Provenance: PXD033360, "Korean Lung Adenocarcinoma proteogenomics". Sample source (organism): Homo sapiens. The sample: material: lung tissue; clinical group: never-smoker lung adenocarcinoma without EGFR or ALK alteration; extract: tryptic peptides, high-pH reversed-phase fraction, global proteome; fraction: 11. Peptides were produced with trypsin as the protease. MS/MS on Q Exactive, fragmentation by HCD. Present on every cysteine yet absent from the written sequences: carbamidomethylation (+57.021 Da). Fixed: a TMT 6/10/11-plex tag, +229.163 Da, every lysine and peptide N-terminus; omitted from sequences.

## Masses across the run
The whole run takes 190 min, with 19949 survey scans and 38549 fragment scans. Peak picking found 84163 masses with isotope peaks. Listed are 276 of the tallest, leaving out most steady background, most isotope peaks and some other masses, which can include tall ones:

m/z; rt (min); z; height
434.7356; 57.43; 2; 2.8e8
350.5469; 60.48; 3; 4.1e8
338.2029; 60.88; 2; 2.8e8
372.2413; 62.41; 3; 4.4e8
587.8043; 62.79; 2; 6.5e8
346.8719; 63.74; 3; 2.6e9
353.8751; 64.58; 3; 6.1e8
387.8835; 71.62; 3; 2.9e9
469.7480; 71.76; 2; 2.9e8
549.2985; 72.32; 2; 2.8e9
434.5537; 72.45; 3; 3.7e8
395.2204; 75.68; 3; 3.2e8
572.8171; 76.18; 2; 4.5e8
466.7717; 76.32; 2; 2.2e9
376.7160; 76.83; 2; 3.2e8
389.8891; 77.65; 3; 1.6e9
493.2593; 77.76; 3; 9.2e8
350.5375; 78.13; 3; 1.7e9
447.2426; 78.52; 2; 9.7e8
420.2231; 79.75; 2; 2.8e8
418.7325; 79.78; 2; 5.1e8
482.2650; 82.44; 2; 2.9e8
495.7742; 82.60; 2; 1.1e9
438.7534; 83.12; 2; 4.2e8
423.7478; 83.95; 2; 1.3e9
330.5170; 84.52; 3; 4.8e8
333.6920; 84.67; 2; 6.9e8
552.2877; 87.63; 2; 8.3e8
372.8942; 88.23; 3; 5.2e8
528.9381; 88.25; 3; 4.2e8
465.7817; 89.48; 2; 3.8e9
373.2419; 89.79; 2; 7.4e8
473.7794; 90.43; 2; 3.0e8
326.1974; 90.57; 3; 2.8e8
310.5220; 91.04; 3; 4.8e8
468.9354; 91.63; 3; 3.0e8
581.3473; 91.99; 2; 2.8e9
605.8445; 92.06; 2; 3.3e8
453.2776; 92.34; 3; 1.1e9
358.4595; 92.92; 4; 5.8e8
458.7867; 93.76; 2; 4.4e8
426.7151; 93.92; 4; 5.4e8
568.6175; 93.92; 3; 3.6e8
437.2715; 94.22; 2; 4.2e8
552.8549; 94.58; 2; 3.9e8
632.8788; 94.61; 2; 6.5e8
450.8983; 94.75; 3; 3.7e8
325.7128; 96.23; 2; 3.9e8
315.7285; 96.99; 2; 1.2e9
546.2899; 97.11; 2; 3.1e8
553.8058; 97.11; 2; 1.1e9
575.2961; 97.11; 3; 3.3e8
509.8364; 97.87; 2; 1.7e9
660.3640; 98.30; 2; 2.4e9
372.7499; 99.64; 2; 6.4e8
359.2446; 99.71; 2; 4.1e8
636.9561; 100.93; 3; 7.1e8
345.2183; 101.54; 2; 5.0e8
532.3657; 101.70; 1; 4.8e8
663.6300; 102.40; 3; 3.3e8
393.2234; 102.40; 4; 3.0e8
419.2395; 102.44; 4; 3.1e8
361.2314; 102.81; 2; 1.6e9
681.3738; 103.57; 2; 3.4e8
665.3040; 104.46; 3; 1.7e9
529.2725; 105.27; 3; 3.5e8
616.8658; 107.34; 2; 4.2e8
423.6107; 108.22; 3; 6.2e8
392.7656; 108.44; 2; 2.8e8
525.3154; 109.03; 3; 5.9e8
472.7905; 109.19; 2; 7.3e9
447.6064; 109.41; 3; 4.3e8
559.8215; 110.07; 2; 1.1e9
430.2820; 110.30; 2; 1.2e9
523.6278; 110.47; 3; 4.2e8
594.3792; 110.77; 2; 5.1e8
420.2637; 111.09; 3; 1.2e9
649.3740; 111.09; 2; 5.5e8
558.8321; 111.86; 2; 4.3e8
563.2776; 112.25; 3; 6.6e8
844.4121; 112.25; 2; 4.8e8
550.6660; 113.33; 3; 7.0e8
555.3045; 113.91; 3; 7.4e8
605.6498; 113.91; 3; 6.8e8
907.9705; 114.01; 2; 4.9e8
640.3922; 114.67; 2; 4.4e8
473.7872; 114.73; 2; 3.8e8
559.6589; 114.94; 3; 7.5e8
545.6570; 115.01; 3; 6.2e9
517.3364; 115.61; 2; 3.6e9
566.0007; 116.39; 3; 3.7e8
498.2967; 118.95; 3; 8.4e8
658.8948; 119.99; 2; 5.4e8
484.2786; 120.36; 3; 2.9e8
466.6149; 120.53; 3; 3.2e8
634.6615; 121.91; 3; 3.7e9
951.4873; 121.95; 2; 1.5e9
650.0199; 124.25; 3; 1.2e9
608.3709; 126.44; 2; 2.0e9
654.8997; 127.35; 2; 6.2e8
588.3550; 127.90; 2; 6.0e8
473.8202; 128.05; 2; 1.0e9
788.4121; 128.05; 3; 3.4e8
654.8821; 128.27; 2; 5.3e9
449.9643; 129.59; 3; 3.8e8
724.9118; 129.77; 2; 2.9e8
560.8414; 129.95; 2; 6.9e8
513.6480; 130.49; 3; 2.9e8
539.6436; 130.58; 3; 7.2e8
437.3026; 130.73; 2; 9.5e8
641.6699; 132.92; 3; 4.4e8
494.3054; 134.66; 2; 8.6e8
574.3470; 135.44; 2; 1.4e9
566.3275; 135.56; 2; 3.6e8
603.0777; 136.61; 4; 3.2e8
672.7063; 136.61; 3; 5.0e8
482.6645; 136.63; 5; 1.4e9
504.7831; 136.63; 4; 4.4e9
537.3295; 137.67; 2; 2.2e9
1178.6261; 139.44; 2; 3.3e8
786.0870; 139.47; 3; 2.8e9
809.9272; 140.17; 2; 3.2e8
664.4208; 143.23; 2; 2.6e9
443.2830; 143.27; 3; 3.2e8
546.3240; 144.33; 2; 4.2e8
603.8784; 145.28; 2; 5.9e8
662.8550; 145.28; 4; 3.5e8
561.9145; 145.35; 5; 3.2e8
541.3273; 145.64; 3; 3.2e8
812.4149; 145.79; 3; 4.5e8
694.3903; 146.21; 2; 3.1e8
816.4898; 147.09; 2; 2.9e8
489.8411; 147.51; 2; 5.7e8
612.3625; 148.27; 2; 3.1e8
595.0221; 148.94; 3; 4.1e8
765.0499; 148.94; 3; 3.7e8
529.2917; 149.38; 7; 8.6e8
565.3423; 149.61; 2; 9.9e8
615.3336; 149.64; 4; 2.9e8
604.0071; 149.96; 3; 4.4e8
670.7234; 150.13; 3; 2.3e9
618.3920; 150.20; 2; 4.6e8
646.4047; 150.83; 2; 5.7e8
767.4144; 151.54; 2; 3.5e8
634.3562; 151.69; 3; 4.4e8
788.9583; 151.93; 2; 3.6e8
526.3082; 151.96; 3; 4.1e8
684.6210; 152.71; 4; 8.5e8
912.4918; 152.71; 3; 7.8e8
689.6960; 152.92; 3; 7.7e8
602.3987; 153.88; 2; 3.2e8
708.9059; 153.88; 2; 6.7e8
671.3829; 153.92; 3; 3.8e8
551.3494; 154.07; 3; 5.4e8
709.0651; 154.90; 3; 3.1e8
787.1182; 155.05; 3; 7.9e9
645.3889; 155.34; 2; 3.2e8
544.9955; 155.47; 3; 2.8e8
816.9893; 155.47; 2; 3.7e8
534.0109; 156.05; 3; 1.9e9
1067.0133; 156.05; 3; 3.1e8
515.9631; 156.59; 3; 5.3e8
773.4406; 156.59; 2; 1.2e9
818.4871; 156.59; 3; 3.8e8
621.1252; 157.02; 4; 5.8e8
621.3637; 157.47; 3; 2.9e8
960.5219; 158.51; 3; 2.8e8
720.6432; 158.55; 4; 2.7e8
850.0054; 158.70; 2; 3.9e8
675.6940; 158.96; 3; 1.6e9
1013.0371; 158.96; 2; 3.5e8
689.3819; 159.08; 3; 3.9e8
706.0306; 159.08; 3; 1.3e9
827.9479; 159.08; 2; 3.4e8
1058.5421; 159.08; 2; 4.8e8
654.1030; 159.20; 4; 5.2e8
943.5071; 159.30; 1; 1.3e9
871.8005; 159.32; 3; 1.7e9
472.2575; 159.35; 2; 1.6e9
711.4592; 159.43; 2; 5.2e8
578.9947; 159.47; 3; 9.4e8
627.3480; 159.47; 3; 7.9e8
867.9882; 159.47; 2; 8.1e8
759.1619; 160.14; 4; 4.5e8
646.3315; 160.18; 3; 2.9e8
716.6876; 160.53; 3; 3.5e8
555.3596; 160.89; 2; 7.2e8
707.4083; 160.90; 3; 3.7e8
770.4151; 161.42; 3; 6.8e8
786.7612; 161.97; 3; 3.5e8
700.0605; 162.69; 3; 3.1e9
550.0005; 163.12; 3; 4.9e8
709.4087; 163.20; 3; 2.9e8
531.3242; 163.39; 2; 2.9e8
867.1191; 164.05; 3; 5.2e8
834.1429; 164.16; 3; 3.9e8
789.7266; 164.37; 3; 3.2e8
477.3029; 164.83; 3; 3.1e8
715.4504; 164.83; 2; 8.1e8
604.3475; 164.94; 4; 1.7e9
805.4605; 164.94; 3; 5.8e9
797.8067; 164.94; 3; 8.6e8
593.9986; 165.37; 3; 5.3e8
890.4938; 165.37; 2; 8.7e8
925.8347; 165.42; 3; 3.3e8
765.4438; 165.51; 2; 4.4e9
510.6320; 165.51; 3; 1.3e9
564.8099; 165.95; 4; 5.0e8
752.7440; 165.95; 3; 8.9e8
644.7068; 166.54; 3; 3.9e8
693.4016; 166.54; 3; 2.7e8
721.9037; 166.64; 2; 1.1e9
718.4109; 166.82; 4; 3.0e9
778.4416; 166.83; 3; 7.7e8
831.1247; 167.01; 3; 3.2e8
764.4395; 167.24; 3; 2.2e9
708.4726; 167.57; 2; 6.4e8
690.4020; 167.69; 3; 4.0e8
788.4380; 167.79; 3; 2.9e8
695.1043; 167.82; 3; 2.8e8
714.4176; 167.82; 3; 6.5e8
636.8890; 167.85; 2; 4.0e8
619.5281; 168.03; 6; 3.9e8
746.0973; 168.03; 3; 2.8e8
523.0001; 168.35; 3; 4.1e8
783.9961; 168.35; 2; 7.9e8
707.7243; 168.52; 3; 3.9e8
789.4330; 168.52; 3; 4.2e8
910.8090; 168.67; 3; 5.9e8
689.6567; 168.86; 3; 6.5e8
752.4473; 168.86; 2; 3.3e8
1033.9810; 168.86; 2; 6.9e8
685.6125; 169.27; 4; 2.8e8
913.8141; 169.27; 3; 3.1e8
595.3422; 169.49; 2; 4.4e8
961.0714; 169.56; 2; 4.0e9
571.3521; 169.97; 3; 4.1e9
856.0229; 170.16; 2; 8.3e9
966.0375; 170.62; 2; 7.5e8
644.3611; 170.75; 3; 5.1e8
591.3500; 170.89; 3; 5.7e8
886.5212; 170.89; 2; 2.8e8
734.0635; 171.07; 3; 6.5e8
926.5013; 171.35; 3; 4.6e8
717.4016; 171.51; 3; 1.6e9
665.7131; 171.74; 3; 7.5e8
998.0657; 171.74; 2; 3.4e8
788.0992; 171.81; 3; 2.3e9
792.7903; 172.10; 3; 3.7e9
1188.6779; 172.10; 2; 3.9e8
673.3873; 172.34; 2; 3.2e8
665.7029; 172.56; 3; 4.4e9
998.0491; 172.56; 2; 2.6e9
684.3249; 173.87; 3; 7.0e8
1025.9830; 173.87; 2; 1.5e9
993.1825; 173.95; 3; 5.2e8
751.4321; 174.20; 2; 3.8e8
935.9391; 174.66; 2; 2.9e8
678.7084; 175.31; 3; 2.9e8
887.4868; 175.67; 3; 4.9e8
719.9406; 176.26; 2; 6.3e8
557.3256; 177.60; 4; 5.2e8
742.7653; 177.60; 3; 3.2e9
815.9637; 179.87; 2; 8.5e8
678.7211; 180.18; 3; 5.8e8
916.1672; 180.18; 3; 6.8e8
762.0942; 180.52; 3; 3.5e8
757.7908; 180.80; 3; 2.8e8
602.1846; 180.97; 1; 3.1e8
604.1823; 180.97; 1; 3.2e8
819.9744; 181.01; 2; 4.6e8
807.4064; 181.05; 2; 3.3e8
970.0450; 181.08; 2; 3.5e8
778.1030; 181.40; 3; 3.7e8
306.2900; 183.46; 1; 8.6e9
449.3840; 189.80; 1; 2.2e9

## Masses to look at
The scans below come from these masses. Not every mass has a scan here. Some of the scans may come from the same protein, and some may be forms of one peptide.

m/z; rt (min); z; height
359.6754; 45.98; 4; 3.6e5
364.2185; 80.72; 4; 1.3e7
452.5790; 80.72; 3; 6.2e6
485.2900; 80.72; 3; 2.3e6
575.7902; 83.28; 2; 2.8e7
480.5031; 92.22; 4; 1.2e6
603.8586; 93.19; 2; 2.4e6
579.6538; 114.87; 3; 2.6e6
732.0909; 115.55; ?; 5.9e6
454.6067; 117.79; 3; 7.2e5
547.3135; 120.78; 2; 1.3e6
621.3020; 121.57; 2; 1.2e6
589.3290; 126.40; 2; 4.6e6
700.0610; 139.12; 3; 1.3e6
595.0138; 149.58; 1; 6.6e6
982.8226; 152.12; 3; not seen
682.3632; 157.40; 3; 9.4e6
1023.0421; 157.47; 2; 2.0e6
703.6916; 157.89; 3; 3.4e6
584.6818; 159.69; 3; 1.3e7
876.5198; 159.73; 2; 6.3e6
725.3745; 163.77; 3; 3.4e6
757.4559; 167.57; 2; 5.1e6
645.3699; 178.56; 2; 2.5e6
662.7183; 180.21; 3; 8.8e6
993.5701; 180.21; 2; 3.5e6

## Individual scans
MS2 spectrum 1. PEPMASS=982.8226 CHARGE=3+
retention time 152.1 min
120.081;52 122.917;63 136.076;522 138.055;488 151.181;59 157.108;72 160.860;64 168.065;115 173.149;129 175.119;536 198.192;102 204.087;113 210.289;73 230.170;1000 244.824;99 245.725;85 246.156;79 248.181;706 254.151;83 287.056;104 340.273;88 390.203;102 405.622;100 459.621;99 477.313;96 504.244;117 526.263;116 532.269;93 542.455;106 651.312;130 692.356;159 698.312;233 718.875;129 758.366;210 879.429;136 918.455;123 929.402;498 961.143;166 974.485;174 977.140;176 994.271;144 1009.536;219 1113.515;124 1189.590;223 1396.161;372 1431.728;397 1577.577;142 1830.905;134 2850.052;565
Interpreted peaks: 175.12 = y1+; 246.16 = y2+; 1189.59 = y10+; 1431.73 = y12+; 1009.54 = y15++; 390.20 = b1+; 504.24 = b2+; 651.31 = b3+; 929.40 = b5+; 758.37 = b8++; 879.43 = b10++; 157.11 = y1-H2O+; 977.14 = precursor-NH3+++; 120.08 = F immonium; 136.08 = Y immonium; 230.17 = whole tag
Best candidate: CNFYDNKDLECVTNLQEVAR
Estimated confidence: 90%
Source protein: Lysosomal protective protein (CTSA, P10619)

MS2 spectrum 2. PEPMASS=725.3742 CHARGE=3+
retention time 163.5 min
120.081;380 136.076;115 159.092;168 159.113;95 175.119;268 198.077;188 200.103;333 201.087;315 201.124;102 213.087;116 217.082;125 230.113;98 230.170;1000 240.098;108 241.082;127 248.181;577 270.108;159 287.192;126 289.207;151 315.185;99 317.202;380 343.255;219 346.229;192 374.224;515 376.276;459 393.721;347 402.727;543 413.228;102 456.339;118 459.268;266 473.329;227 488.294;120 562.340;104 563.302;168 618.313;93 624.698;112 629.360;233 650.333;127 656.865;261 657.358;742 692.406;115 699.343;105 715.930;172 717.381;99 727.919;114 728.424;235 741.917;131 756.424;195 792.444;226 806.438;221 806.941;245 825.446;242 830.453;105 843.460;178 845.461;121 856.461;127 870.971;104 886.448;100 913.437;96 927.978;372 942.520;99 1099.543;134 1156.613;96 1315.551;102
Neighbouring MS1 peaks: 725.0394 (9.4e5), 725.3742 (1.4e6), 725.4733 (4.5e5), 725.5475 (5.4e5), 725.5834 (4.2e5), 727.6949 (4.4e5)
Interpreted peaks: 287.19 = b1+; 374.22 = b2+; 657.36 = b4+; 756.42 = b5+; 843.46 = b6+; 942.52 = b7+; 1156.61 = b9+; 656.87 = b10++; 741.92 = b12++; 806.44 = b13++; 927.98 = b15++; 200.10 = y2-H2O+; 201.09 = y2-NH3+; 825.45 = b6-H2O+; 346.23 = a2+; 629.36 = a4+; 159.09 = W immonium; 230.17 = whole tag; 806.94 = b13++ isotope
Best candidate: GSPWVSVVDRVAEQDTQA isolated at M+1
Estimated confidence: 99%
Source protein: DNA-3-methyladenine glycosylase (MPG, P29372)

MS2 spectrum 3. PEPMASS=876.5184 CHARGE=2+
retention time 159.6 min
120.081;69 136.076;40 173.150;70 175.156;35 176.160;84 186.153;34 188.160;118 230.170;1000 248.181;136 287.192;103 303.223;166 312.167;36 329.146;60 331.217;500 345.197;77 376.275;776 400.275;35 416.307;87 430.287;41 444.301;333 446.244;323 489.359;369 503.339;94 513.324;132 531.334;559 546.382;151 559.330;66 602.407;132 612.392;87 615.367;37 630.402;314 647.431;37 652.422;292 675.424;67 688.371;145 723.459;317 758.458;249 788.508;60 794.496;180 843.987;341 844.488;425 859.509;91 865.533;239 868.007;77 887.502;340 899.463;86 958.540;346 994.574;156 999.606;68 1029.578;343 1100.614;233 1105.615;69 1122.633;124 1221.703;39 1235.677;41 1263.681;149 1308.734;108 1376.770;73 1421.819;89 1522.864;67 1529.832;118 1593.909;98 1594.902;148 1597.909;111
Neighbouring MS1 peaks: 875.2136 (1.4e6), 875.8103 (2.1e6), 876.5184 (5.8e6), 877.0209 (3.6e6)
Interpreted peaks: 376.28 = y1+; 489.36 = y2+; 652.42 = y3+; 723.46 = y4+; 794.50 = y5+; 865.53 = y6+; 994.57 = y7+; 1122.63 = y8+; 1221.70 = y9+; 1308.73 = y10+; 1421.82 = y11+; 331.22 = b1+; 444.30 = b2+; 531.33 = b3+; 630.40 = b4+; 758.46 = b5+; 887.50 = b6+; 958.54 = b7+; 1029.58 = b8+; 1100.61 = b9+; 1263.68 = b10+; 1376.77 = b11+; 1105.62 = y8-NH3+; 513.32 = b3-H2O+; 612.39 = b4-H2O+; 303.22 = a1+; 416.31 = a2+; 503.34 = a3+; 602.41 = a4+; 859.51 = a6+; 1235.68 = a10+; 868.01 = precursor-NH3++; 329.15 = int. QEA; 136.08 = Y immonium; 230.17 = whole tag
Best candidate: TLSVQEAAAYLK
Estimated confidence: 99%
Source protein: Inner nuclear membrane protein Man1 (LEMD3, Q9Y2U8)

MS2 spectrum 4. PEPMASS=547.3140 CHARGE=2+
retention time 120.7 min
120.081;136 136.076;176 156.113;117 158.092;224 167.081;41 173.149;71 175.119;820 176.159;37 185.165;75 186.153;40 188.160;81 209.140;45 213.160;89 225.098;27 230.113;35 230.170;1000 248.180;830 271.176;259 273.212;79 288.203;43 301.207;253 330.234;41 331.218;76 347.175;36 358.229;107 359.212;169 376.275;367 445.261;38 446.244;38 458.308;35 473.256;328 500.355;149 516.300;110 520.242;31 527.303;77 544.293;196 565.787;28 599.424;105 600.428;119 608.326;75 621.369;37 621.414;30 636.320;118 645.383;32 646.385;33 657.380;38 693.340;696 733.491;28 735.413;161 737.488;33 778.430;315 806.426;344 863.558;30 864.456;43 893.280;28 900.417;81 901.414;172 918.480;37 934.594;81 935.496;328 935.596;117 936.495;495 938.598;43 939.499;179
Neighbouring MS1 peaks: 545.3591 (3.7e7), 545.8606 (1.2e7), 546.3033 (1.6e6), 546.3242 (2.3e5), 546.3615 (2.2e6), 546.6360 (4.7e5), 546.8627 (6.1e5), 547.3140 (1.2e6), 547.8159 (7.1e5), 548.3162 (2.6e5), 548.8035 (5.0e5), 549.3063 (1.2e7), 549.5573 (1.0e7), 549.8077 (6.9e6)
Interpreted peaks: 175.12 = y1+; 288.20 = y2+; 458.31 = y4+; 621.37 = y5+; 735.41 = y6+; 359.21 = b1+; 473.26 = b2+; 636.32 = b3+; 693.34 = b4+; 806.43 = b5+; 158.09 = y1-NH3+; 271.18 = y2-NH3+; 331.22 = a1+; 445.26 = a2+; 608.33 = a3+; 778.43 = a5+; 136.08 = Y immonium; 230.17 = whole tag
Best candidate: ENYGLLR
Estimated confidence: 99%
Source protein: Protein O-mannosyl-transferase TMTC4 (TMTC4, Q5T4D3)

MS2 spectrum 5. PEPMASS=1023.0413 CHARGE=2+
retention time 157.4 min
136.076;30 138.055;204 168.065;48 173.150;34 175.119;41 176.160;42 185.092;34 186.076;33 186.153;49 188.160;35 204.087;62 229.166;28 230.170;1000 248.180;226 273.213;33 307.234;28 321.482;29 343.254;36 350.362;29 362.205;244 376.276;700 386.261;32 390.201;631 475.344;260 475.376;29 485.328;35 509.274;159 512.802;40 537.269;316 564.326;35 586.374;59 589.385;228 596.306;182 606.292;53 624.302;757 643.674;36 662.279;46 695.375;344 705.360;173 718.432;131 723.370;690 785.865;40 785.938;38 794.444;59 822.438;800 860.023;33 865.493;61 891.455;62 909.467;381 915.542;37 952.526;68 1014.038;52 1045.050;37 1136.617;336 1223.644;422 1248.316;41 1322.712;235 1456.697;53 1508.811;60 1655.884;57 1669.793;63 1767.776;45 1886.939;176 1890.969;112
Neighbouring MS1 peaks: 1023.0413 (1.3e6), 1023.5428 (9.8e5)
Interpreted peaks: 376.28 = y1+; 475.34 = y2+; 589.39 = y3+; 718.43 = y4+; 865.49 = y5+; 952.53 = y6+; 1136.62 = y8+; 1223.64 = y9+; 1322.71 = y10+; 1508.81 = y12+; 1655.88 = y13+; 390.20 = b1+; 537.27 = b2+; 624.30 = b3+; 723.37 = b4+; 822.44 = b5+; 909.47 = b6+; 1456.70 = b11+; 1669.79 = b13+; 606.29 = b3-H2O+; 705.36 = b4-H2O+; 891.46 = b6-H2O+; 362.21 = a1+; 509.27 = a2+; 596.31 = a3+; 695.38 = a4+; 794.44 = a5+; 1014.04 = precursor-H2O++; 185.09 = int. SP; 662.28 = int. PSSFEN; 230.17 = whole tag
Best candidate: CFSVVSPSSFENVK
Estimated confidence: 99%
Source protein: Cell division control protein 42 homolog (CDC42, P60953)

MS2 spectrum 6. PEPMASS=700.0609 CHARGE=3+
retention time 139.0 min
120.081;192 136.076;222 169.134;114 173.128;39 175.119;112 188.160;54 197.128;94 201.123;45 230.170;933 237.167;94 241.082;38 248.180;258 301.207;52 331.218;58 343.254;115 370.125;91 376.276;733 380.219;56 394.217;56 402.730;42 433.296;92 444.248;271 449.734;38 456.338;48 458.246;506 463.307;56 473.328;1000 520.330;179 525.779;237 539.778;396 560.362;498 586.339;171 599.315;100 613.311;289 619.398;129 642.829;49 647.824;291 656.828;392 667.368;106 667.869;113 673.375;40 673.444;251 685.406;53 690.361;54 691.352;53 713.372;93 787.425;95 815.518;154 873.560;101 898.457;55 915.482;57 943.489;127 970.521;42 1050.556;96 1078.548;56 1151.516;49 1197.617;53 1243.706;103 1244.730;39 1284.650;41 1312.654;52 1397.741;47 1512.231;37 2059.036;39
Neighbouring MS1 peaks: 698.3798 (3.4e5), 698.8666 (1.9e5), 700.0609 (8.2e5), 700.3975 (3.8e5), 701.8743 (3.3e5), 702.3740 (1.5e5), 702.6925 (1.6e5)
Interpreted peaks: 376.28 = y1+; 473.33 = y2+; 237.17 = y2++; 560.36 = y3+; 673.44 = y4+; 873.56 = y6+; 787.43 = b5+; 394.22 = b5++; 915.48 = b6+; 458.25 = b6++; 1078.55 = b7+; 539.78 = b7++; 613.31 = b8++; 1312.65 = b9+; 656.83 = b9++; 713.37 = b10++; 898.46 = b6-NH3+; 449.73 = b6-NH3++; 647.82 = b9-H2O++; 1050.56 = a7+; 1284.65 = a9+; 173.13 = int. SI-CO; 201.12 = int. SI; 120.08 = F immonium; 136.08 = Y immonium; 230.17 = whole tag
Best candidate: RESGQQYFSIISPK
Estimated confidence: 99%
Source protein: Uncharacterized protein C1orf50 (C1orf50, Q9BV19)

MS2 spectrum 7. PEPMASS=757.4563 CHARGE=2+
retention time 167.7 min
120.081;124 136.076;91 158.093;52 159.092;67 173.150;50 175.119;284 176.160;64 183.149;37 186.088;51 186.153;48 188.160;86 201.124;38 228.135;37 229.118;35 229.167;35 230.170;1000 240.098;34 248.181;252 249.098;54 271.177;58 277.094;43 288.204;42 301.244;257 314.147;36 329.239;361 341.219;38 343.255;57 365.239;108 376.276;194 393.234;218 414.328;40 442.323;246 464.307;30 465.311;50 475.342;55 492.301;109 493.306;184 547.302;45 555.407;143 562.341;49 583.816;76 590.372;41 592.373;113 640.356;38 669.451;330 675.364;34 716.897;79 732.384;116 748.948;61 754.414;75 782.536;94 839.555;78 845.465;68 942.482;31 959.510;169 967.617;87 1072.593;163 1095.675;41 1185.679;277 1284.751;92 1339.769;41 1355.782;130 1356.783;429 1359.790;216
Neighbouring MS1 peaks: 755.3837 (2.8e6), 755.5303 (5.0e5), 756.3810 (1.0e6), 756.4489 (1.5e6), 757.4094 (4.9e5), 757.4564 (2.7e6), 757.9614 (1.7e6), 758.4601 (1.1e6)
Interpreted peaks: 175.12 = y1+; 288.20 = y2+; 547.30 = y4+; 675.36 = y5+; 732.38 = y6+; 845.47 = y7+; 959.51 = y8+; 1072.59 = y9+; 1185.68 = y10+; 329.24 = b1+; 442.32 = b2+; 555.41 = b3+; 669.45 = b4+; 782.54 = b5+; 839.56 = b6+; 967.62 = b7+; 1095.68 = b8+; 158.09 = y1-NH3+; 271.18 = y2-NH3+; 942.48 = y8-NH3+; 301.24 = a1+; 414.33 = a2+; 748.95 = precursor-NH3++; 186.09 = int. GQ; 228.14 = int. LN; 314.15 = int. GQQ; 341.22 = int. LLN; 230.17 = whole tag
Best candidate: VLLNIGQQMLR
Estimated confidence: 99%
Source protein: High affinity cationic amino acid transporter 1 (SLC7A1, P30825)

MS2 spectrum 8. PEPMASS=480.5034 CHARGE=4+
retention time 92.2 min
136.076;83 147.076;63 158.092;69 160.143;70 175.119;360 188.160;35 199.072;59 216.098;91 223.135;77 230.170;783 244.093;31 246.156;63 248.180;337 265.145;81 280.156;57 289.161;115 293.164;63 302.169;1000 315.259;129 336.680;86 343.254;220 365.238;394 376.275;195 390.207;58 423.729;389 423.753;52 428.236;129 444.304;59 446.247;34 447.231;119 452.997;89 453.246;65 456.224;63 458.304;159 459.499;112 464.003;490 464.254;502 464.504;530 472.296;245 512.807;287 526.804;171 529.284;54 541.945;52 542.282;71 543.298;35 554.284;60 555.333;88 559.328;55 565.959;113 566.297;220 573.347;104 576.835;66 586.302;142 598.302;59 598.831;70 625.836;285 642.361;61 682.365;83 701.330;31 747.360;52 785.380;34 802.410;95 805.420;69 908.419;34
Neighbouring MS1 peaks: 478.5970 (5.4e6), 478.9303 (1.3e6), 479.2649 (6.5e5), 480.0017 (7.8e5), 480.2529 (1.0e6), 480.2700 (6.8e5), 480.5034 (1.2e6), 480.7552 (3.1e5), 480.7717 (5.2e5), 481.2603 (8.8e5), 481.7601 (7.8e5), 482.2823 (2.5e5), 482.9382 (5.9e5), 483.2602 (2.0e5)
Interpreted peaks: no assignments
Best candidate: not identified

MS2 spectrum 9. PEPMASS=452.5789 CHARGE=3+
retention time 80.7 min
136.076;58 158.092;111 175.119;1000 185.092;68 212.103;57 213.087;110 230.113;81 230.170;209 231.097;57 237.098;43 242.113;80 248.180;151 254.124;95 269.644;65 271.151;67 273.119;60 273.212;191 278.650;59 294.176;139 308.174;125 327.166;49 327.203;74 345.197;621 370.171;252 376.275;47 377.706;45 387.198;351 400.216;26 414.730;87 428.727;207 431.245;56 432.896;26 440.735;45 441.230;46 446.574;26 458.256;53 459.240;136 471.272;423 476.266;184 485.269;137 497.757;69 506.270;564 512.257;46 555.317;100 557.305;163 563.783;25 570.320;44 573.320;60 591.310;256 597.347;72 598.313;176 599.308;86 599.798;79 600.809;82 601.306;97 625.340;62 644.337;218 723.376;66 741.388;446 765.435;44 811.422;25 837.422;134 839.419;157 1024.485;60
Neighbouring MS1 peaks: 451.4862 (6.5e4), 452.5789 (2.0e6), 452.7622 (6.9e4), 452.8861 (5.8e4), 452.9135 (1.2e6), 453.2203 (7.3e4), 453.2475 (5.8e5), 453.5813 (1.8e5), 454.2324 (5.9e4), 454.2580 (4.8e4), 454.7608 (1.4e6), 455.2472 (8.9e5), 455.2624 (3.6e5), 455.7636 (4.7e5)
Interpreted peaks: 175.12 = y1+; 387.20 = y3+; 557.31 = y5+; 644.34 = y6+; 741.39 = y7+; 506.27 = y9++; 345.20 = b1+; 459.24 = b2+; 308.17 = b3++; 400.22 = b5++; 428.73 = b6++; 485.27 = b7++; 591.31 = b9++; 158.09 = y1-NH3+; 273.12 = y2-NH3+; 370.17 = y3-NH3+; 723.38 = y7-H2O+; 440.74 = y8-NH3++; 497.76 = y9-NH3++; 441.23 = b2-H2O+; 598.31 = b3-NH3+; 839.42 = b6-NH3+; 476.27 = b7-H2O++; 431.25 = a2+; 446.57 = precursor-H2O+++; 185.09 = int. PS; 213.09 = int. PD; 242.11 = int. PSG; 271.15 = int. NR; 230.17 = whole tag
Best candidate: N[Deamidated]NRPSGIPDR
Estimated confidence: 99%
Source protein: Immunoglobulin lambda variable 3-19 (IGLV3-19, P01714)

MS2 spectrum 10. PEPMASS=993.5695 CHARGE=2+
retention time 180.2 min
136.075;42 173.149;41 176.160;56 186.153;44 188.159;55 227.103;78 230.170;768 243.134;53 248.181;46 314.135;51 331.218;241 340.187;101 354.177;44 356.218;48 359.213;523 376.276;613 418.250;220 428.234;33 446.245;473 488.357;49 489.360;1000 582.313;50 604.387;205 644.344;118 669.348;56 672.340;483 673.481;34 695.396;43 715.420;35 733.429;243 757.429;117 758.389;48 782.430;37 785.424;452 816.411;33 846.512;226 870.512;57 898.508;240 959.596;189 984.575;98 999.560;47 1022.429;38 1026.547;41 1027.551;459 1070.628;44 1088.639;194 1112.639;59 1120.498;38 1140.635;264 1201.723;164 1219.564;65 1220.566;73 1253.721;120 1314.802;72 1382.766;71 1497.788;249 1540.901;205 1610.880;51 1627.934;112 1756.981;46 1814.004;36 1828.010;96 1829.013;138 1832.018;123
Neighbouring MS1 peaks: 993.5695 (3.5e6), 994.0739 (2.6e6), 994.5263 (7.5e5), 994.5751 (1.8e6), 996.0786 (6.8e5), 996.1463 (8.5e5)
Interpreted peaks: 376.28 = y1+; 489.36 = y2+; 604.39 = y3+; 733.43 = y4+; 846.51 = y5+; 959.60 = y6+; 1088.64 = y7+; 1201.72 = y8+; 1314.80 = y9+; 1540.90 = y11+; 1627.93 = y12+; 359.21 = b1+; 446.25 = b2+; 672.34 = b4+; 785.42 = b5+; 898.51 = b6+; 1027.55 = b7+; 1140.64 = b8+; 1253.72 = b9+; 1382.77 = b10+; 1497.79 = b11+; 1610.88 = b12+; 715.42 = y4-H2O+; 1070.63 = y7-H2O+; 428.23 = b2-H2O+; 331.22 = a1+; 418.25 = a2+; 644.34 = a4+; 757.43 = a5+; 870.51 = a6+; 999.56 = a7+; 1112.64 = a8+; 984.58 = precursor-H2O++; 227.10 = int. PE; 243.13 = int. EL; 314.14 = int. SPE; 340.19 = int. PEL; 356.22 = int. ELL; 582.31 = int. PELLE; 695.40 = int. PELLEL; 230.17 = whole tag
Best candidate: ESPELLELIEDLK
Estimated confidence: 99%
Source protein: Something about silencing protein 10 (UTP3, Q9NQZ2)

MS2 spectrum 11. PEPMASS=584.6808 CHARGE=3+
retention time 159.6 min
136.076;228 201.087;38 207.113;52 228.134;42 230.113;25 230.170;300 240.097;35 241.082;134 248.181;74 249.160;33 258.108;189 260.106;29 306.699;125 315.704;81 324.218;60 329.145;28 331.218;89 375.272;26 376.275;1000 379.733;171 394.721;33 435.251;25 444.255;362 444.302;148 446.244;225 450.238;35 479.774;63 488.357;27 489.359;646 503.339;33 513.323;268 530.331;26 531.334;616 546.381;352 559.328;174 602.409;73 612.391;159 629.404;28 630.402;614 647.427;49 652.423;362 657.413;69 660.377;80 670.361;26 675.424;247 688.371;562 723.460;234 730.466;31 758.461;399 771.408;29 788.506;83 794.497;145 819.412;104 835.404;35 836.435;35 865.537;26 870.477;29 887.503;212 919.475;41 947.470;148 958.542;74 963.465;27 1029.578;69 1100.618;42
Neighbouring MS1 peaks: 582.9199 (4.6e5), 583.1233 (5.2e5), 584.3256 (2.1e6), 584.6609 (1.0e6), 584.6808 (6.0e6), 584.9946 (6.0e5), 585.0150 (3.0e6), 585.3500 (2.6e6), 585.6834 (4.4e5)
The same neutral mass as scan 3, in a different charge state and at about the same time. The peaks in common include that scan's b8+, b9+, y1+, y2+, y3+, y4+, y5+ and y6+.
Interpreted peaks: 376.28 = y1+; 489.36 = y2+; 652.42 = y3+; 723.46 = y4+; 794.50 = y5+; 865.54 = y6+; 331.22 = b1+; 444.30 = b2+; 531.33 = b3+; 630.40 = b4+; 758.46 = b5+; 887.50 = b6+; 958.54 = b7+; 1029.58 = b8+; 1100.62 = b9+; 513.32 = b3-H2O+; 612.39 = b4-H2O+; 870.48 = b6-NH3+; 503.34 = a3+; 602.41 = a4+; 730.47 = a5+; 201.09 = int. EA; 228.13 = int. VQ; 230.11 = int. QE-CO; 240.10 = int. QE-H2O; 258.11 = int. QE; 329.15 = int. QEA; 136.08 = Y immonium; 230.17 = whole tag
Best candidate: TLSVQEAAAYLK
Estimated confidence: 99%
Source protein: Inner nuclear membrane protein Man1 (LEMD3, Q9Y2U8)
Probable second peptide in the scan: TDLEM[Oxidation]QIEGLK, 3+, precursor 584.33. Ions: 446.24 = b2+; 546.38 = y3+; 559.33 = b3+; 675.42 = y4+; 688.37 = b4+; 788.51 = y5+; 835.40 = b5+; 963.47 = b6+

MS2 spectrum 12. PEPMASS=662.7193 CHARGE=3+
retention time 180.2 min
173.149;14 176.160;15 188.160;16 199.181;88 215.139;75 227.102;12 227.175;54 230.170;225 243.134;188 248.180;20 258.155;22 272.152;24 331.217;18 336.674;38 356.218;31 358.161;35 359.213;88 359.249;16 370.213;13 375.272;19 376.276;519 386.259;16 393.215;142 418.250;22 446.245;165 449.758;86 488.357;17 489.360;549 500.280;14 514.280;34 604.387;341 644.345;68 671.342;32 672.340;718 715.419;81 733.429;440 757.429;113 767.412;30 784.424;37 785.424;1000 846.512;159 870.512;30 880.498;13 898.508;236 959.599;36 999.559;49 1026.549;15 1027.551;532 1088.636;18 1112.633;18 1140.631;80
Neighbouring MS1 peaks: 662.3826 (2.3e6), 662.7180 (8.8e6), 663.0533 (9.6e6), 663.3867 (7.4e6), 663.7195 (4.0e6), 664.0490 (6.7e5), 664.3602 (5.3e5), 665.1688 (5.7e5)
Same neutral mass as scan 10, in a different charge state and at about the same time. Recurring here: that scan's b8+, y1+, y2+, y3+, y4+, y5+, y6+ and y7+.
Interpreted peaks: 376.28 = y1+; 489.36 = y2+; 604.39 = y3+; 733.43 = y4+; 846.51 = y5+; 959.60 = y6+; 1088.64 = y7+; 359.21 = b1+; 446.25 = b2+; 672.34 = b4+; 785.42 = b5+; 898.51 = b6+; 1027.55 = b7+; 1140.63 = b8+; 359.25 = y1-NH3+; 715.42 = y4-H2O+; 767.41 = b5-H2O+; 880.50 = b6-H2O+; 331.22 = a1+; 418.25 = a2+; 644.35 = a4+; 757.43 = a5+; 870.51 = a6+; 999.56 = a7+; 1112.63 = a8+; 199.18 = int. LL-CO; 215.14 = int. EL-CO; 227.10 = int. PE; 227.18 = int. LL; 243.13 = int. EL; 356.22 = int. ELL; 358.16 = int. IED; 230.17 = whole tag
Best candidate: ESPELLELIEDLK
Estimated confidence: 99%
Source protein: Something about silencing protein 10 (UTP3, Q9NQZ2)

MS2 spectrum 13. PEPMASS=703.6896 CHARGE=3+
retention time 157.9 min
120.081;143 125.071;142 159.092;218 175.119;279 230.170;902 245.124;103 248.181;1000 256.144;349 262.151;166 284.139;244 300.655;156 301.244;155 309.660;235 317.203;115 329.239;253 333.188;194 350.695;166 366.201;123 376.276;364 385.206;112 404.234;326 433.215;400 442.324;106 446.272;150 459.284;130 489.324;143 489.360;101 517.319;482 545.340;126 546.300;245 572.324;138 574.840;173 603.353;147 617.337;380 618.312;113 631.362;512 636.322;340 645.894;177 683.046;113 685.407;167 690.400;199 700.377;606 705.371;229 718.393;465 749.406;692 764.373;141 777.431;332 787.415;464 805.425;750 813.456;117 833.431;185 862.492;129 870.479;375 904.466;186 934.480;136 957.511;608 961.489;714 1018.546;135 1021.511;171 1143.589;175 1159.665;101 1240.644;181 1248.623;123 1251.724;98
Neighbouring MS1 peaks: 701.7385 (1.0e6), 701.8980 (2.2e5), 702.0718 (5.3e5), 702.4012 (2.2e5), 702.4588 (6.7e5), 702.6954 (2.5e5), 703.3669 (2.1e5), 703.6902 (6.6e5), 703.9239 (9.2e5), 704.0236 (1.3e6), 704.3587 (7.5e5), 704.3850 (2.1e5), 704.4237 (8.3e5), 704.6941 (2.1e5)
Interpreted peaks: 175.12 = y1+; 262.15 = y2+; 433.22 = y4+; 546.30 = y5+; 617.34 = y6+; 764.37 = y7+; 934.48 = y9+; 1021.51 = y10+; 317.20 = b1+; 404.23 = b2+; 517.32 = b3+; 631.36 = b4+; 718.39 = b5+; 805.43 = b6+; 245.12 = y2-NH3+; 813.46 = y8-CH4SO+; 870.48 = y9-CH4SO+; 957.51 = y10-CH4SO+; 1143.59 = y11-CH4SO+; 1240.64 = y12-CH4SO+; 700.38 = b5-H2O+; 787.42 = b6-H2O+; 489.32 = a3+; 690.40 = a5+; 777.43 = a6+; 159.09 = W immonium; 230.17 = whole tag
Best candidate: SSLNSSPWSGLM[Oxidation]ALGNSR
Estimated confidence: 99%
Source protein: Dolichyl-diphosphooligosaccharide--protein glycosyltransferase subunit STT3B (STT3B, Q8TCJ2)
Probable second peptide in the scan: GM[Oxidation]TTLLSSLGAQCVIASR, 3+, precursor 704.05. Ions: 333.19 = y3+; 446.27 = y4+; 545.34 = y5+; 636.32 = b4+; 705.37 = y6+; 749.41 = b5+; 833.43 = y7+; 862.49 = b6+; 904.47 = y8+; 961.49 = y9+

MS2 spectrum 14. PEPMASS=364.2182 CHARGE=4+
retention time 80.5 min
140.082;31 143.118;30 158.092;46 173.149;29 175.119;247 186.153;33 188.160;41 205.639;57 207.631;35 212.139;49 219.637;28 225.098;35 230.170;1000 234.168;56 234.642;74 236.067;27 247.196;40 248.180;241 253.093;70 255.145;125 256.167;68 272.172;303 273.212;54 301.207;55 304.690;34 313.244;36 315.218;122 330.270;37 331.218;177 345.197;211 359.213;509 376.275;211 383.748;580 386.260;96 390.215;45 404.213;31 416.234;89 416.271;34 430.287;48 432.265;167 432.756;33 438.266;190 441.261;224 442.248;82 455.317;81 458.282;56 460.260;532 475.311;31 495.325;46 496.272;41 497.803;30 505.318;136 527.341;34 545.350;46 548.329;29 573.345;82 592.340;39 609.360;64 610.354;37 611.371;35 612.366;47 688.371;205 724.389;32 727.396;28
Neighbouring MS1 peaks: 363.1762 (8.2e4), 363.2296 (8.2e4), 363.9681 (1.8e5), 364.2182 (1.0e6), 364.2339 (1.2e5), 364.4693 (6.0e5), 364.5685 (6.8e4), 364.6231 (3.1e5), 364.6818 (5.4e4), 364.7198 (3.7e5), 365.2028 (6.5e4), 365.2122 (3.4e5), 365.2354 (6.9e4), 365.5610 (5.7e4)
Interpreted peaks: 175.12 = y1+; 272.17 = y2+; 315.22 = y3++; 383.75 = y4++; 256.17 = y4+++; 441.26 = y5++; 497.80 = y6++; 548.33 = y7++; 359.21 = b1+; 460.26 = b2+; 573.35 = b3+; 688.37 = b4+; 158.09 = y1-NH3+; 255.15 = y2-NH3+; 442.25 = b2-H2O+; 404.21 = b5-H2O++; 331.22 = a1+; 432.27 = a2+; 545.35 = a3+; 225.10 = int. DH-CO; 253.09 = int. DH; 455.32 = int. KP; 495.33 = int. HK; 610.35 = int. DHK; 230.17 = whole tag
Best candidate: ETLDHKPR
Estimated confidence: 99%
Source protein: Dolichyl-diphosphooligosaccharide--protein glycosyltransferase subunit STT3B (STT3B, Q8TCJ2)

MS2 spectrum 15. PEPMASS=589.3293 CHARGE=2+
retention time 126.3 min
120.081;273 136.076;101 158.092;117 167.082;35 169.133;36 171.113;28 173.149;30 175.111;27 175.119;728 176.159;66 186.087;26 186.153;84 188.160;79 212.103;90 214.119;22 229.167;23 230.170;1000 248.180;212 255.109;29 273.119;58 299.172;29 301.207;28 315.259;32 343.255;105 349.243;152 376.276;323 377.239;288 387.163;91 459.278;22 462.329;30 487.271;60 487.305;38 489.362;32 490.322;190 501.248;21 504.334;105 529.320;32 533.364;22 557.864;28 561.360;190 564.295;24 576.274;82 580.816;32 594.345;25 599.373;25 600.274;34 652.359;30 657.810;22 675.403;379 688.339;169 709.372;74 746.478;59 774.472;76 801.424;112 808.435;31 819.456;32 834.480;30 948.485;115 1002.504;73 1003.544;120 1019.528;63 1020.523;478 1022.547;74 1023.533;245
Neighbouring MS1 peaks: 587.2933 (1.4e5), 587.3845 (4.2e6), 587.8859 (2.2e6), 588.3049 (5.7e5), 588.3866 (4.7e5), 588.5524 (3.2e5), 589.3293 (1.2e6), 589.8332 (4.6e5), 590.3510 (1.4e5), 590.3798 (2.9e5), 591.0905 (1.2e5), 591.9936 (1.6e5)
Interpreted peaks: 175.12 = y1+; 688.34 = y6+; 801.42 = y7+; 377.24 = b1+; 490.32 = b2+; 561.36 = b3+; 675.40 = b4+; 774.47 = b5+; 1003.54 = b7+; 158.09 = y1-NH3+; 273.12 = y2-NH3+; 387.16 = y3-NH3+; 600.27 = y5-NH3+; 349.24 = a1+; 462.33 = a2+; 533.36 = a3+; 746.48 = a5+; 580.82 = precursor-NH3++; 186.09 = int. AN; 214.12 = int. NV; 299.17 = int. LAN; 120.08 = F immonium; 230.17 = whole tag
Best candidate: FLANVNDR
Estimated confidence: 99%
Source protein: High affinity cationic amino acid transporter 1 (SLC7A1, P30825)

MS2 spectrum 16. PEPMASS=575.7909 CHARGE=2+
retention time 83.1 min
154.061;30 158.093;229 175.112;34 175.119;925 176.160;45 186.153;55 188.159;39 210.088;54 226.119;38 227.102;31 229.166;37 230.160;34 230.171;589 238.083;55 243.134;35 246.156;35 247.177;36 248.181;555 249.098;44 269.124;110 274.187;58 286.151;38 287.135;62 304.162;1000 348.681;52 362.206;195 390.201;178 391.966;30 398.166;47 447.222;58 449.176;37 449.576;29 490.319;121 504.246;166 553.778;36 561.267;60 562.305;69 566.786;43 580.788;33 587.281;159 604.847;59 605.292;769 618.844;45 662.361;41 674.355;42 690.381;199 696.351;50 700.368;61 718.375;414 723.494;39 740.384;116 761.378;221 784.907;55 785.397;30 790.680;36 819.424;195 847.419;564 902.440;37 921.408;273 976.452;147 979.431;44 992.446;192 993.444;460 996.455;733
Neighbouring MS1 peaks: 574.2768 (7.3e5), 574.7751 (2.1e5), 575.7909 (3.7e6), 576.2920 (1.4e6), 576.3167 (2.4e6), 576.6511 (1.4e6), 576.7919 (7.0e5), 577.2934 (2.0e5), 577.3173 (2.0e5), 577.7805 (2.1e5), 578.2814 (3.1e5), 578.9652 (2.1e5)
Interpreted peaks: 175.12 = y1+; 304.16 = y2+; 761.38 = y7+; 390.20 = b1+; 447.22 = b2+; 504.25 = b3+; 605.29 = b4+; 718.38 = b5+; 847.42 = b6+; 158.09 = y1-NH3+; 286.15 = y2-H2O+; 287.14 = y2-NH3+; 587.28 = b4-H2O+; 700.37 = b5-H2O+; 362.21 = a1+; 690.38 = a5+; 819.42 = a6+; 566.79 = precursor-H2O++; 243.13 = int. LE; 230.17 = whole tag
Best candidate: CGGTLEER
Estimated confidence: 99%
Source protein: Splicing factor 3A subunit 3 (SF3A3, Q12874)

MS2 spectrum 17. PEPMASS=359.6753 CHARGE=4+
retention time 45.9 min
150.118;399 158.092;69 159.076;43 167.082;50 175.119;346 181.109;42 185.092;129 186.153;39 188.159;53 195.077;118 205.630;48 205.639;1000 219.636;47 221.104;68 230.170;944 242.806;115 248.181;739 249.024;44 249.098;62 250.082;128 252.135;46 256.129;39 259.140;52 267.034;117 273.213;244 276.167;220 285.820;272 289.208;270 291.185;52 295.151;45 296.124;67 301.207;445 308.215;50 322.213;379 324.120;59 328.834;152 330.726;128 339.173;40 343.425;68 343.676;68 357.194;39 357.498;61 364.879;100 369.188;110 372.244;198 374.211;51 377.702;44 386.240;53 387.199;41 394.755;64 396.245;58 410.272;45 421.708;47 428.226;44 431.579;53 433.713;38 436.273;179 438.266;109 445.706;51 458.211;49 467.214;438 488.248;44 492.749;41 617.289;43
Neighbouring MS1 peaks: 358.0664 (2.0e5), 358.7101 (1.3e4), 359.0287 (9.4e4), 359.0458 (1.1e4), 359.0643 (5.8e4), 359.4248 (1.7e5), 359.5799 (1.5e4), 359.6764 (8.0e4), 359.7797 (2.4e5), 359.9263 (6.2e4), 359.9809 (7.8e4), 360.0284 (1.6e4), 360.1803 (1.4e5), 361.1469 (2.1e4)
Interpreted peaks: 175.12 = y1+; 276.17 = y2+; 301.21 = b1+; 438.27 = b2+; 219.64 = b2++; 377.70 = b4++; 252.14 = b4+++; 295.15 = b5+++; 158.09 = y1-NH3+; 259.14 = y2-NH3+; 488.25 = y4-CH4SO+; 617.29 = y5-CH4SO+; 369.19 = b4-NH3++; 433.71 = b5-NH3++; 273.21 = a1+; 410.27 = a2+; 343.43 = precursor-CH4SO++++; 230.17 = whole tag; 343.68 = precursor-CH4SO++++ isotope
Best candidate: AHCREEM[Oxidation]TR isolated at M+1
Estimated confidence: 99%
Source protein: Coiled-coil domain-containing protein 93 (CCDC93, Q567U6)

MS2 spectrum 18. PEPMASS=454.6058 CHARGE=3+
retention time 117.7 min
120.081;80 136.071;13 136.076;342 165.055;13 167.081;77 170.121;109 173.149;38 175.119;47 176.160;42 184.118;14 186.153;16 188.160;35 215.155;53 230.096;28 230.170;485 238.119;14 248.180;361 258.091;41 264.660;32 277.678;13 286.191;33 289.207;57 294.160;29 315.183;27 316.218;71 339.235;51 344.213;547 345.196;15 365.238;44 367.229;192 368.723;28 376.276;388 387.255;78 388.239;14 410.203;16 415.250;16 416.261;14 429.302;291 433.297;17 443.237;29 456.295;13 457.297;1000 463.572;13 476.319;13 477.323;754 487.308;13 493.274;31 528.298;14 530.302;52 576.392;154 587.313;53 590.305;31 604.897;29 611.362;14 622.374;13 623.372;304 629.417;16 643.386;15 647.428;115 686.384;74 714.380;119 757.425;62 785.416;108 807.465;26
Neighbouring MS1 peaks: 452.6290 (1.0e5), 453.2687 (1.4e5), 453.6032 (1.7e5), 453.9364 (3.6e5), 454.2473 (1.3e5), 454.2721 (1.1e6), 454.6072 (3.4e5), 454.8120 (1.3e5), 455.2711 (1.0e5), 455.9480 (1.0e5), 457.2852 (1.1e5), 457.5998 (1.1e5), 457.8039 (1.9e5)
Interpreted peaks: 376.28 = y1+; 477.32 = y2+; 576.39 = y3+; 647.43 = y4+; 807.47 = y5+; 344.21 = b1+; 457.30 = b2+; 714.38 = b4+; 785.42 = b5+; 629.42 = y4-H2O+; 316.22 = a1+; 429.30 = a2+; 686.38 = a4+; 757.43 = a5+; 230.10 = int. PC-CO; 258.09 = int. PC; 230.17 = whole tag
Best candidate: NIPCAVTK isolated at M+1
Estimated confidence: 99%
Source protein: Complement component C6 (C6, P13671)

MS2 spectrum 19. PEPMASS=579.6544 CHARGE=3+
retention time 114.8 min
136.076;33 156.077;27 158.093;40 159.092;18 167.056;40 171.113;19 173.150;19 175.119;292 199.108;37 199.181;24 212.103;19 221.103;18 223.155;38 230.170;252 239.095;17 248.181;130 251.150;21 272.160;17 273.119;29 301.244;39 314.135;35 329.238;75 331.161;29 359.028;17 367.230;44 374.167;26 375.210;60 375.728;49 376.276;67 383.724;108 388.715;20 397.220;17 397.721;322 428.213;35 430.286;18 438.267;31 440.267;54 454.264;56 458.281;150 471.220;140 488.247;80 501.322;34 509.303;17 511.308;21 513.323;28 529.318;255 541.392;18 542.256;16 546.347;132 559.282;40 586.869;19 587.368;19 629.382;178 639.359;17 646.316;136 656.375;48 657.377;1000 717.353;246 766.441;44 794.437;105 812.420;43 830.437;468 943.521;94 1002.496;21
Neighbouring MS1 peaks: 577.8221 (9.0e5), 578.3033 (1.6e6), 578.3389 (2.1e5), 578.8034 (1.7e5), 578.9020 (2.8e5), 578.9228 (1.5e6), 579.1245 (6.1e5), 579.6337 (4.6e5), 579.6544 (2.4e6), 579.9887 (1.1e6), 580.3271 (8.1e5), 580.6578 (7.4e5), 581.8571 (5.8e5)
Interpreted peaks: 175.12 = y1+; 488.25 = y4+; 559.28 = y5+; 646.32 = y6+; 717.35 = y7+; 830.44 = y8+; 943.52 = y9+; 329.24 = b1+; 458.28 = b2+; 529.32 = b3+; 657.38 = b4+; 794.44 = b5+; 397.72 = b5++; 454.26 = b6++; 158.09 = y1-NH3+; 273.12 = y2-NH3+; 374.17 = y3-NH3+; 471.22 = y4-NH3+; 542.26 = y5-NH3+; 812.42 = y8-H2O+; 440.27 = b2-H2O+; 511.31 = b3-H2O+; 388.72 = b5-H2O++; 301.24 = a1+; 430.29 = a2+; 501.32 = a3+; 629.38 = a4+; 766.44 = a5+; 171.11 = int. PT-CO; 199.11 = int. PT; 223.16 = int. HI-CO; 251.15 = int. HI; 272.16 = int. LAS; 314.14 = int. PTD; 230.17 = whole tag
Best candidate: VEAQHILASAPTDR
Estimated confidence: 99%
Source protein: Pyrroline-5-carboxylate reductase 3 (PYCR3, Q53H96)

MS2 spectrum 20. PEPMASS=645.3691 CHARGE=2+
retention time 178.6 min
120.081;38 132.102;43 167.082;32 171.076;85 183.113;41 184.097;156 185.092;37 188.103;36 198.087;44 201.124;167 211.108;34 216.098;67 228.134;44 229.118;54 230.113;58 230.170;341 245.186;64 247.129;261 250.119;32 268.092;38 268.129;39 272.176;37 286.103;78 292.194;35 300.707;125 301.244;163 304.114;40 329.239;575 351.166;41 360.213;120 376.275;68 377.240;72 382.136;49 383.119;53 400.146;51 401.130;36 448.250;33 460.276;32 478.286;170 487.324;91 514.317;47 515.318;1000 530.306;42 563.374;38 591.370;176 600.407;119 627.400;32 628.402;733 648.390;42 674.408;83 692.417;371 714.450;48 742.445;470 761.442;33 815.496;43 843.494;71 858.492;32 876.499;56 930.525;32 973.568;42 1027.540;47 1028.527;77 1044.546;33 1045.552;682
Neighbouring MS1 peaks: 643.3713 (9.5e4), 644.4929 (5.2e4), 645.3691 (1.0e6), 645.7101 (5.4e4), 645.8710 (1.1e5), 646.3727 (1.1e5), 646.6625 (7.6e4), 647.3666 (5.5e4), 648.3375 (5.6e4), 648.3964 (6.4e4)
Interpreted peaks: 132.10 = y1+; 245.19 = y2+; 360.21 = y3+; 329.24 = b1+; 515.32 = b2+; 628.40 = b3+; 742.45 = b4+; 843.49 = b5+; 930.53 = b6+; 1045.55 = b7+; 1027.54 = b7-H2O+; 1028.53 = b7-NH3+; 301.24 = a1+; 487.32 = a2+; 600.41 = a3+; 714.45 = a4+; 815.50 = a5+; 188.10 = int. NT-CO; 198.09 = int. NT-H2O; 201.12 = int. DI-CO; 216.10 = int. NT; 228.13 = int. IN; 229.12 = int. DI; 286.10 = int. TSD-H2O; 304.11 = int. TSD; 230.17 = whole tag
Best candidate: VWINTSDII
Estimated confidence: 99%
Source protein: Eukaryotic translation initiation factor 1A, Y-chromosomal (EIF1AY, O14602) (or a close relative)

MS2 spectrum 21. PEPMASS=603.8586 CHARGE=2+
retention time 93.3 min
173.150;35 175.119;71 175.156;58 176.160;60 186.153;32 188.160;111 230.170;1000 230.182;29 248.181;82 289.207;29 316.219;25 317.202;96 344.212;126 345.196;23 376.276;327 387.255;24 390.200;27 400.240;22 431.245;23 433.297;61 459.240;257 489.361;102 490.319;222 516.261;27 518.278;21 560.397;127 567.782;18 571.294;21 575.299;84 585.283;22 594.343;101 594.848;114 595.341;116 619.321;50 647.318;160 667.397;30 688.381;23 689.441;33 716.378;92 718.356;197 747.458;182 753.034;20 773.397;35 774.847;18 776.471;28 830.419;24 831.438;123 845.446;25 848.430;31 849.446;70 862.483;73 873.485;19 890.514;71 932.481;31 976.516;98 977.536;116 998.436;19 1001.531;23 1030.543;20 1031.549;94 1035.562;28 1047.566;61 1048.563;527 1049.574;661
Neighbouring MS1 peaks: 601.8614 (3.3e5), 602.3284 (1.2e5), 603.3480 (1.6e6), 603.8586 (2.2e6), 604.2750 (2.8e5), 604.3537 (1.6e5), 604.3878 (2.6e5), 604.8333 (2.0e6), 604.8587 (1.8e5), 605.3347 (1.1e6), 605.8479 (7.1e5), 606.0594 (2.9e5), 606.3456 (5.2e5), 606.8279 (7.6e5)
Interpreted peaks: 376.28 = y1+; 489.36 = y2+; 560.40 = y3+; 689.44 = y4+; 776.47 = y5+; 890.51 = y6+; 317.20 = b1+; 431.25 = b2+; 518.28 = b3+; 647.32 = b4+; 718.36 = b5+; 831.44 = b6+; 873.49 = y6-NH3+; 289.21 = a1+; 619.32 = a4+; 594.85 = precursor-H2O++; 595.34 = precursor-NH3++; 230.17 = whole tag
Best candidate: SNSEALK
Estimated confidence: 99%
Source protein: Misshapen-like kinase 1 (MINK1, Q8N4C8)

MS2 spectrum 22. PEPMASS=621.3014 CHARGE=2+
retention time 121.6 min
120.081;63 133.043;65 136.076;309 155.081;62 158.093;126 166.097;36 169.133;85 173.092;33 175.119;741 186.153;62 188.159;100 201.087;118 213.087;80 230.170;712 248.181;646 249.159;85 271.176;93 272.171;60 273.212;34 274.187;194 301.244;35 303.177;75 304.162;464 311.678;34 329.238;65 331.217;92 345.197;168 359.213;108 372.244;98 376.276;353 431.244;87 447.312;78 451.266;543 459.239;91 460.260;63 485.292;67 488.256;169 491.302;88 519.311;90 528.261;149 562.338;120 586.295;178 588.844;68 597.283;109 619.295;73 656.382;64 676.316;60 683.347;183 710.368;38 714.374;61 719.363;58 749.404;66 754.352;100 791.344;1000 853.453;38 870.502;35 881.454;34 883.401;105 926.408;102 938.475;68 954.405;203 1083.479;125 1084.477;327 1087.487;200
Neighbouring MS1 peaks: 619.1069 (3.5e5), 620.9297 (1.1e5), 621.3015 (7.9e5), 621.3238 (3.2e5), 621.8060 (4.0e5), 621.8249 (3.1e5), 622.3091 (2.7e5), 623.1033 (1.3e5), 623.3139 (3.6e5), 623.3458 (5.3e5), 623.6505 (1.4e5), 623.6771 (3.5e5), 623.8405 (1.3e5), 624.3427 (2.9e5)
Interpreted peaks: 175.12 = y1+; 451.27 = y3+; 754.35 = y6+; 883.40 = y7+; 359.21 = b1+; 488.26 = b2+; 619.30 = b3+; 676.32 = b4+; 791.34 = b5+; 954.41 = b6+; 158.09 = y1-NH3+; 271.18 = y2-NH3+; 331.22 = a1+; 460.26 = a2+; 926.41 = a6+; 136.08 = Y immonium; 230.17 = whole tag
Best candidate: EEMGDYIR
Estimated confidence: 90%
Source protein: Coiled-coil domain-containing protein 93 (CCDC93, Q567U6)

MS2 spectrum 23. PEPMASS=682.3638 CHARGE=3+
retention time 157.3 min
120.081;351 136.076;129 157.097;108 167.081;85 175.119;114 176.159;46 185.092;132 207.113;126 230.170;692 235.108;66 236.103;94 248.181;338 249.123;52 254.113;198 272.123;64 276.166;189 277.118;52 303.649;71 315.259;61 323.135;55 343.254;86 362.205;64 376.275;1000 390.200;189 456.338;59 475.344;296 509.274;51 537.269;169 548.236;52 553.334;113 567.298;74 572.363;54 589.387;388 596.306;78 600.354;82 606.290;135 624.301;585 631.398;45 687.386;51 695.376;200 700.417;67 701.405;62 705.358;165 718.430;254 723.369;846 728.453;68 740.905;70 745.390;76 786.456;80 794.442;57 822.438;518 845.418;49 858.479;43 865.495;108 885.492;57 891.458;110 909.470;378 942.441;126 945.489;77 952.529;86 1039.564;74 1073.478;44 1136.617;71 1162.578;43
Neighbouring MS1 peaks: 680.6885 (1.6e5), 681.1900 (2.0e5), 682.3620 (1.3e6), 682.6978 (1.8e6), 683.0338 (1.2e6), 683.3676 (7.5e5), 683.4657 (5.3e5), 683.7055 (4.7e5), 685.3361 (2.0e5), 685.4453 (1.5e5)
Same neutral mass as scan 5, at another charge and at about the same time. Recurring here: that scan's b6+, y1+, y2+, y3+, y4+, y5+, y6+ and y8+.
Interpreted peaks: 376.28 = y1+; 475.34 = y2+; 589.39 = y3+; 718.43 = y4+; 865.50 = y5+; 952.53 = y6+; 1039.56 = y7+; 1136.62 = y8+; 390.20 = b1+; 537.27 = b2+; 624.30 = b3+; 723.37 = b4+; 822.44 = b5+; 909.47 = b6+; 572.36 = y3-NH3+; 700.42 = y4-H2O+; 701.41 = y4-NH3+; 606.29 = b3-H2O+; 705.36 = b4-H2O+; 891.46 = b6-H2O+; 1162.58 = b9-H2O+; 362.21 = a1+; 509.27 = a2+; 596.31 = a3+; 695.38 = a4+; 794.44 = a5+; 157.10 = int. SP-CO; 167.08 = int. SP-H2O; 185.09 = int. SP; 207.11 = int. FS-CO; 235.11 = int. FS; 249.12 = int. FE-CO; 254.11 = int. SPS-H2O; 272.12 = int. SPS; 277.12 = int. FE; 548.24 = int. PSSFE; 120.08 = F immonium; 230.17 = whole tag
Best candidate: CFSVVSPSSFENVK
Estimated confidence: 99%
Source protein: Cell division control protein 42 homolog (CDC42, P60953)

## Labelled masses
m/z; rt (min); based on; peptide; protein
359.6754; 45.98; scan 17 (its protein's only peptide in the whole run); AHCREEM[Oxidation]TR isolated at M+1; CCDC93 (rests on one peptide)
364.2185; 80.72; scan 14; ETLDHKPR; STT3B
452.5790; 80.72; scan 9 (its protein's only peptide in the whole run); N[Deamidated]NRPSGIPDR; IGLV3-19 (rests on one peptide)
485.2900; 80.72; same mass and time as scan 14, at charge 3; ETLDHKPR; STT3B
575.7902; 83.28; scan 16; CGGTLEER; SF3A3
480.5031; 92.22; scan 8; unknown; -
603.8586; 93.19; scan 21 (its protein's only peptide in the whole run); SNSEALK; MINK1 (rests on one peptide)
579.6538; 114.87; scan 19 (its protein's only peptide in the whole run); VEAQHILASAPTDR; PYCR3 (rests on one peptide)
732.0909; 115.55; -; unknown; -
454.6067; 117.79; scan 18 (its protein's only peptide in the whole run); NIPCAVTK isolated at M+1; C6 (rests on one peptide)
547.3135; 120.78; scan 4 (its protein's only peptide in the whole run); ENYGLLR; TMTC4 (rests on one peptide)
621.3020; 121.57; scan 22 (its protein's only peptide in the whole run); EEMGDYIR; CCDC93 (rests on one peptide)
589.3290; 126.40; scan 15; FLANVNDR; SLC7A1
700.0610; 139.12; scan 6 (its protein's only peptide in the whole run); RESGQQYFSIISPK; C1orf50 (rests on one peptide)
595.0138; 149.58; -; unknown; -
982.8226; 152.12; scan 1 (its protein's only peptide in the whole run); CNFYDNKDLECVTNLQEVAR; CTSA (rests on one peptide)
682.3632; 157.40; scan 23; CFSVVSPSSFENVK; CDC42
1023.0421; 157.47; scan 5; CFSVVSPSSFENVK; CDC42
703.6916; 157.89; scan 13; SSLNSSPWSGLM[Oxidation]ALGNSR; STT3B
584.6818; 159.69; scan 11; TLSVQEAAAYLK; LEMD3
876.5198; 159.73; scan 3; TLSVQEAAAYLK; LEMD3
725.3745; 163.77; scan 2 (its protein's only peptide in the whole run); GSPWVSVVDRVAEQDTQA isolated at M+1; MPG (rests on one peptide)
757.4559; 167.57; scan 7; VLLNIGQQMLR; SLC7A1
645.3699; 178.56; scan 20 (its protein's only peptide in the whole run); VWINTSDII; EIF1AY (or a close relative) (rests on one peptide)
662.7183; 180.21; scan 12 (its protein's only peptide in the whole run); ESPELLELIEDLK; UTP3 (rests on one peptide)
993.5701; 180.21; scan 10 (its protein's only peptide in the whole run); ESPELLELIEDLK; UTP3 (rests on one peptide)

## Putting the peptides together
- Scans 7 and 15: 2 peptides of High affinity cationic amino acid transporter 1 (SLC7A1, P30825). These scans cover residues 5-15 and 374-381 of its 629 residues.
- Scans 13 and 14: 2 peptides of Dolichyl-diphosphooligosaccharide--protein glycosyltransferase subunit STT3B (STT3B, Q8TCJ2). These scans cover residues 13-30 and 779-786 of its 826 residues.
- Scans 17 and 22: 2 peptides of Coiled-coil domain-containing protein 93 (CCDC93, Q567U6). These scans cover residues 132-139 and 405-413 of its 631 residues.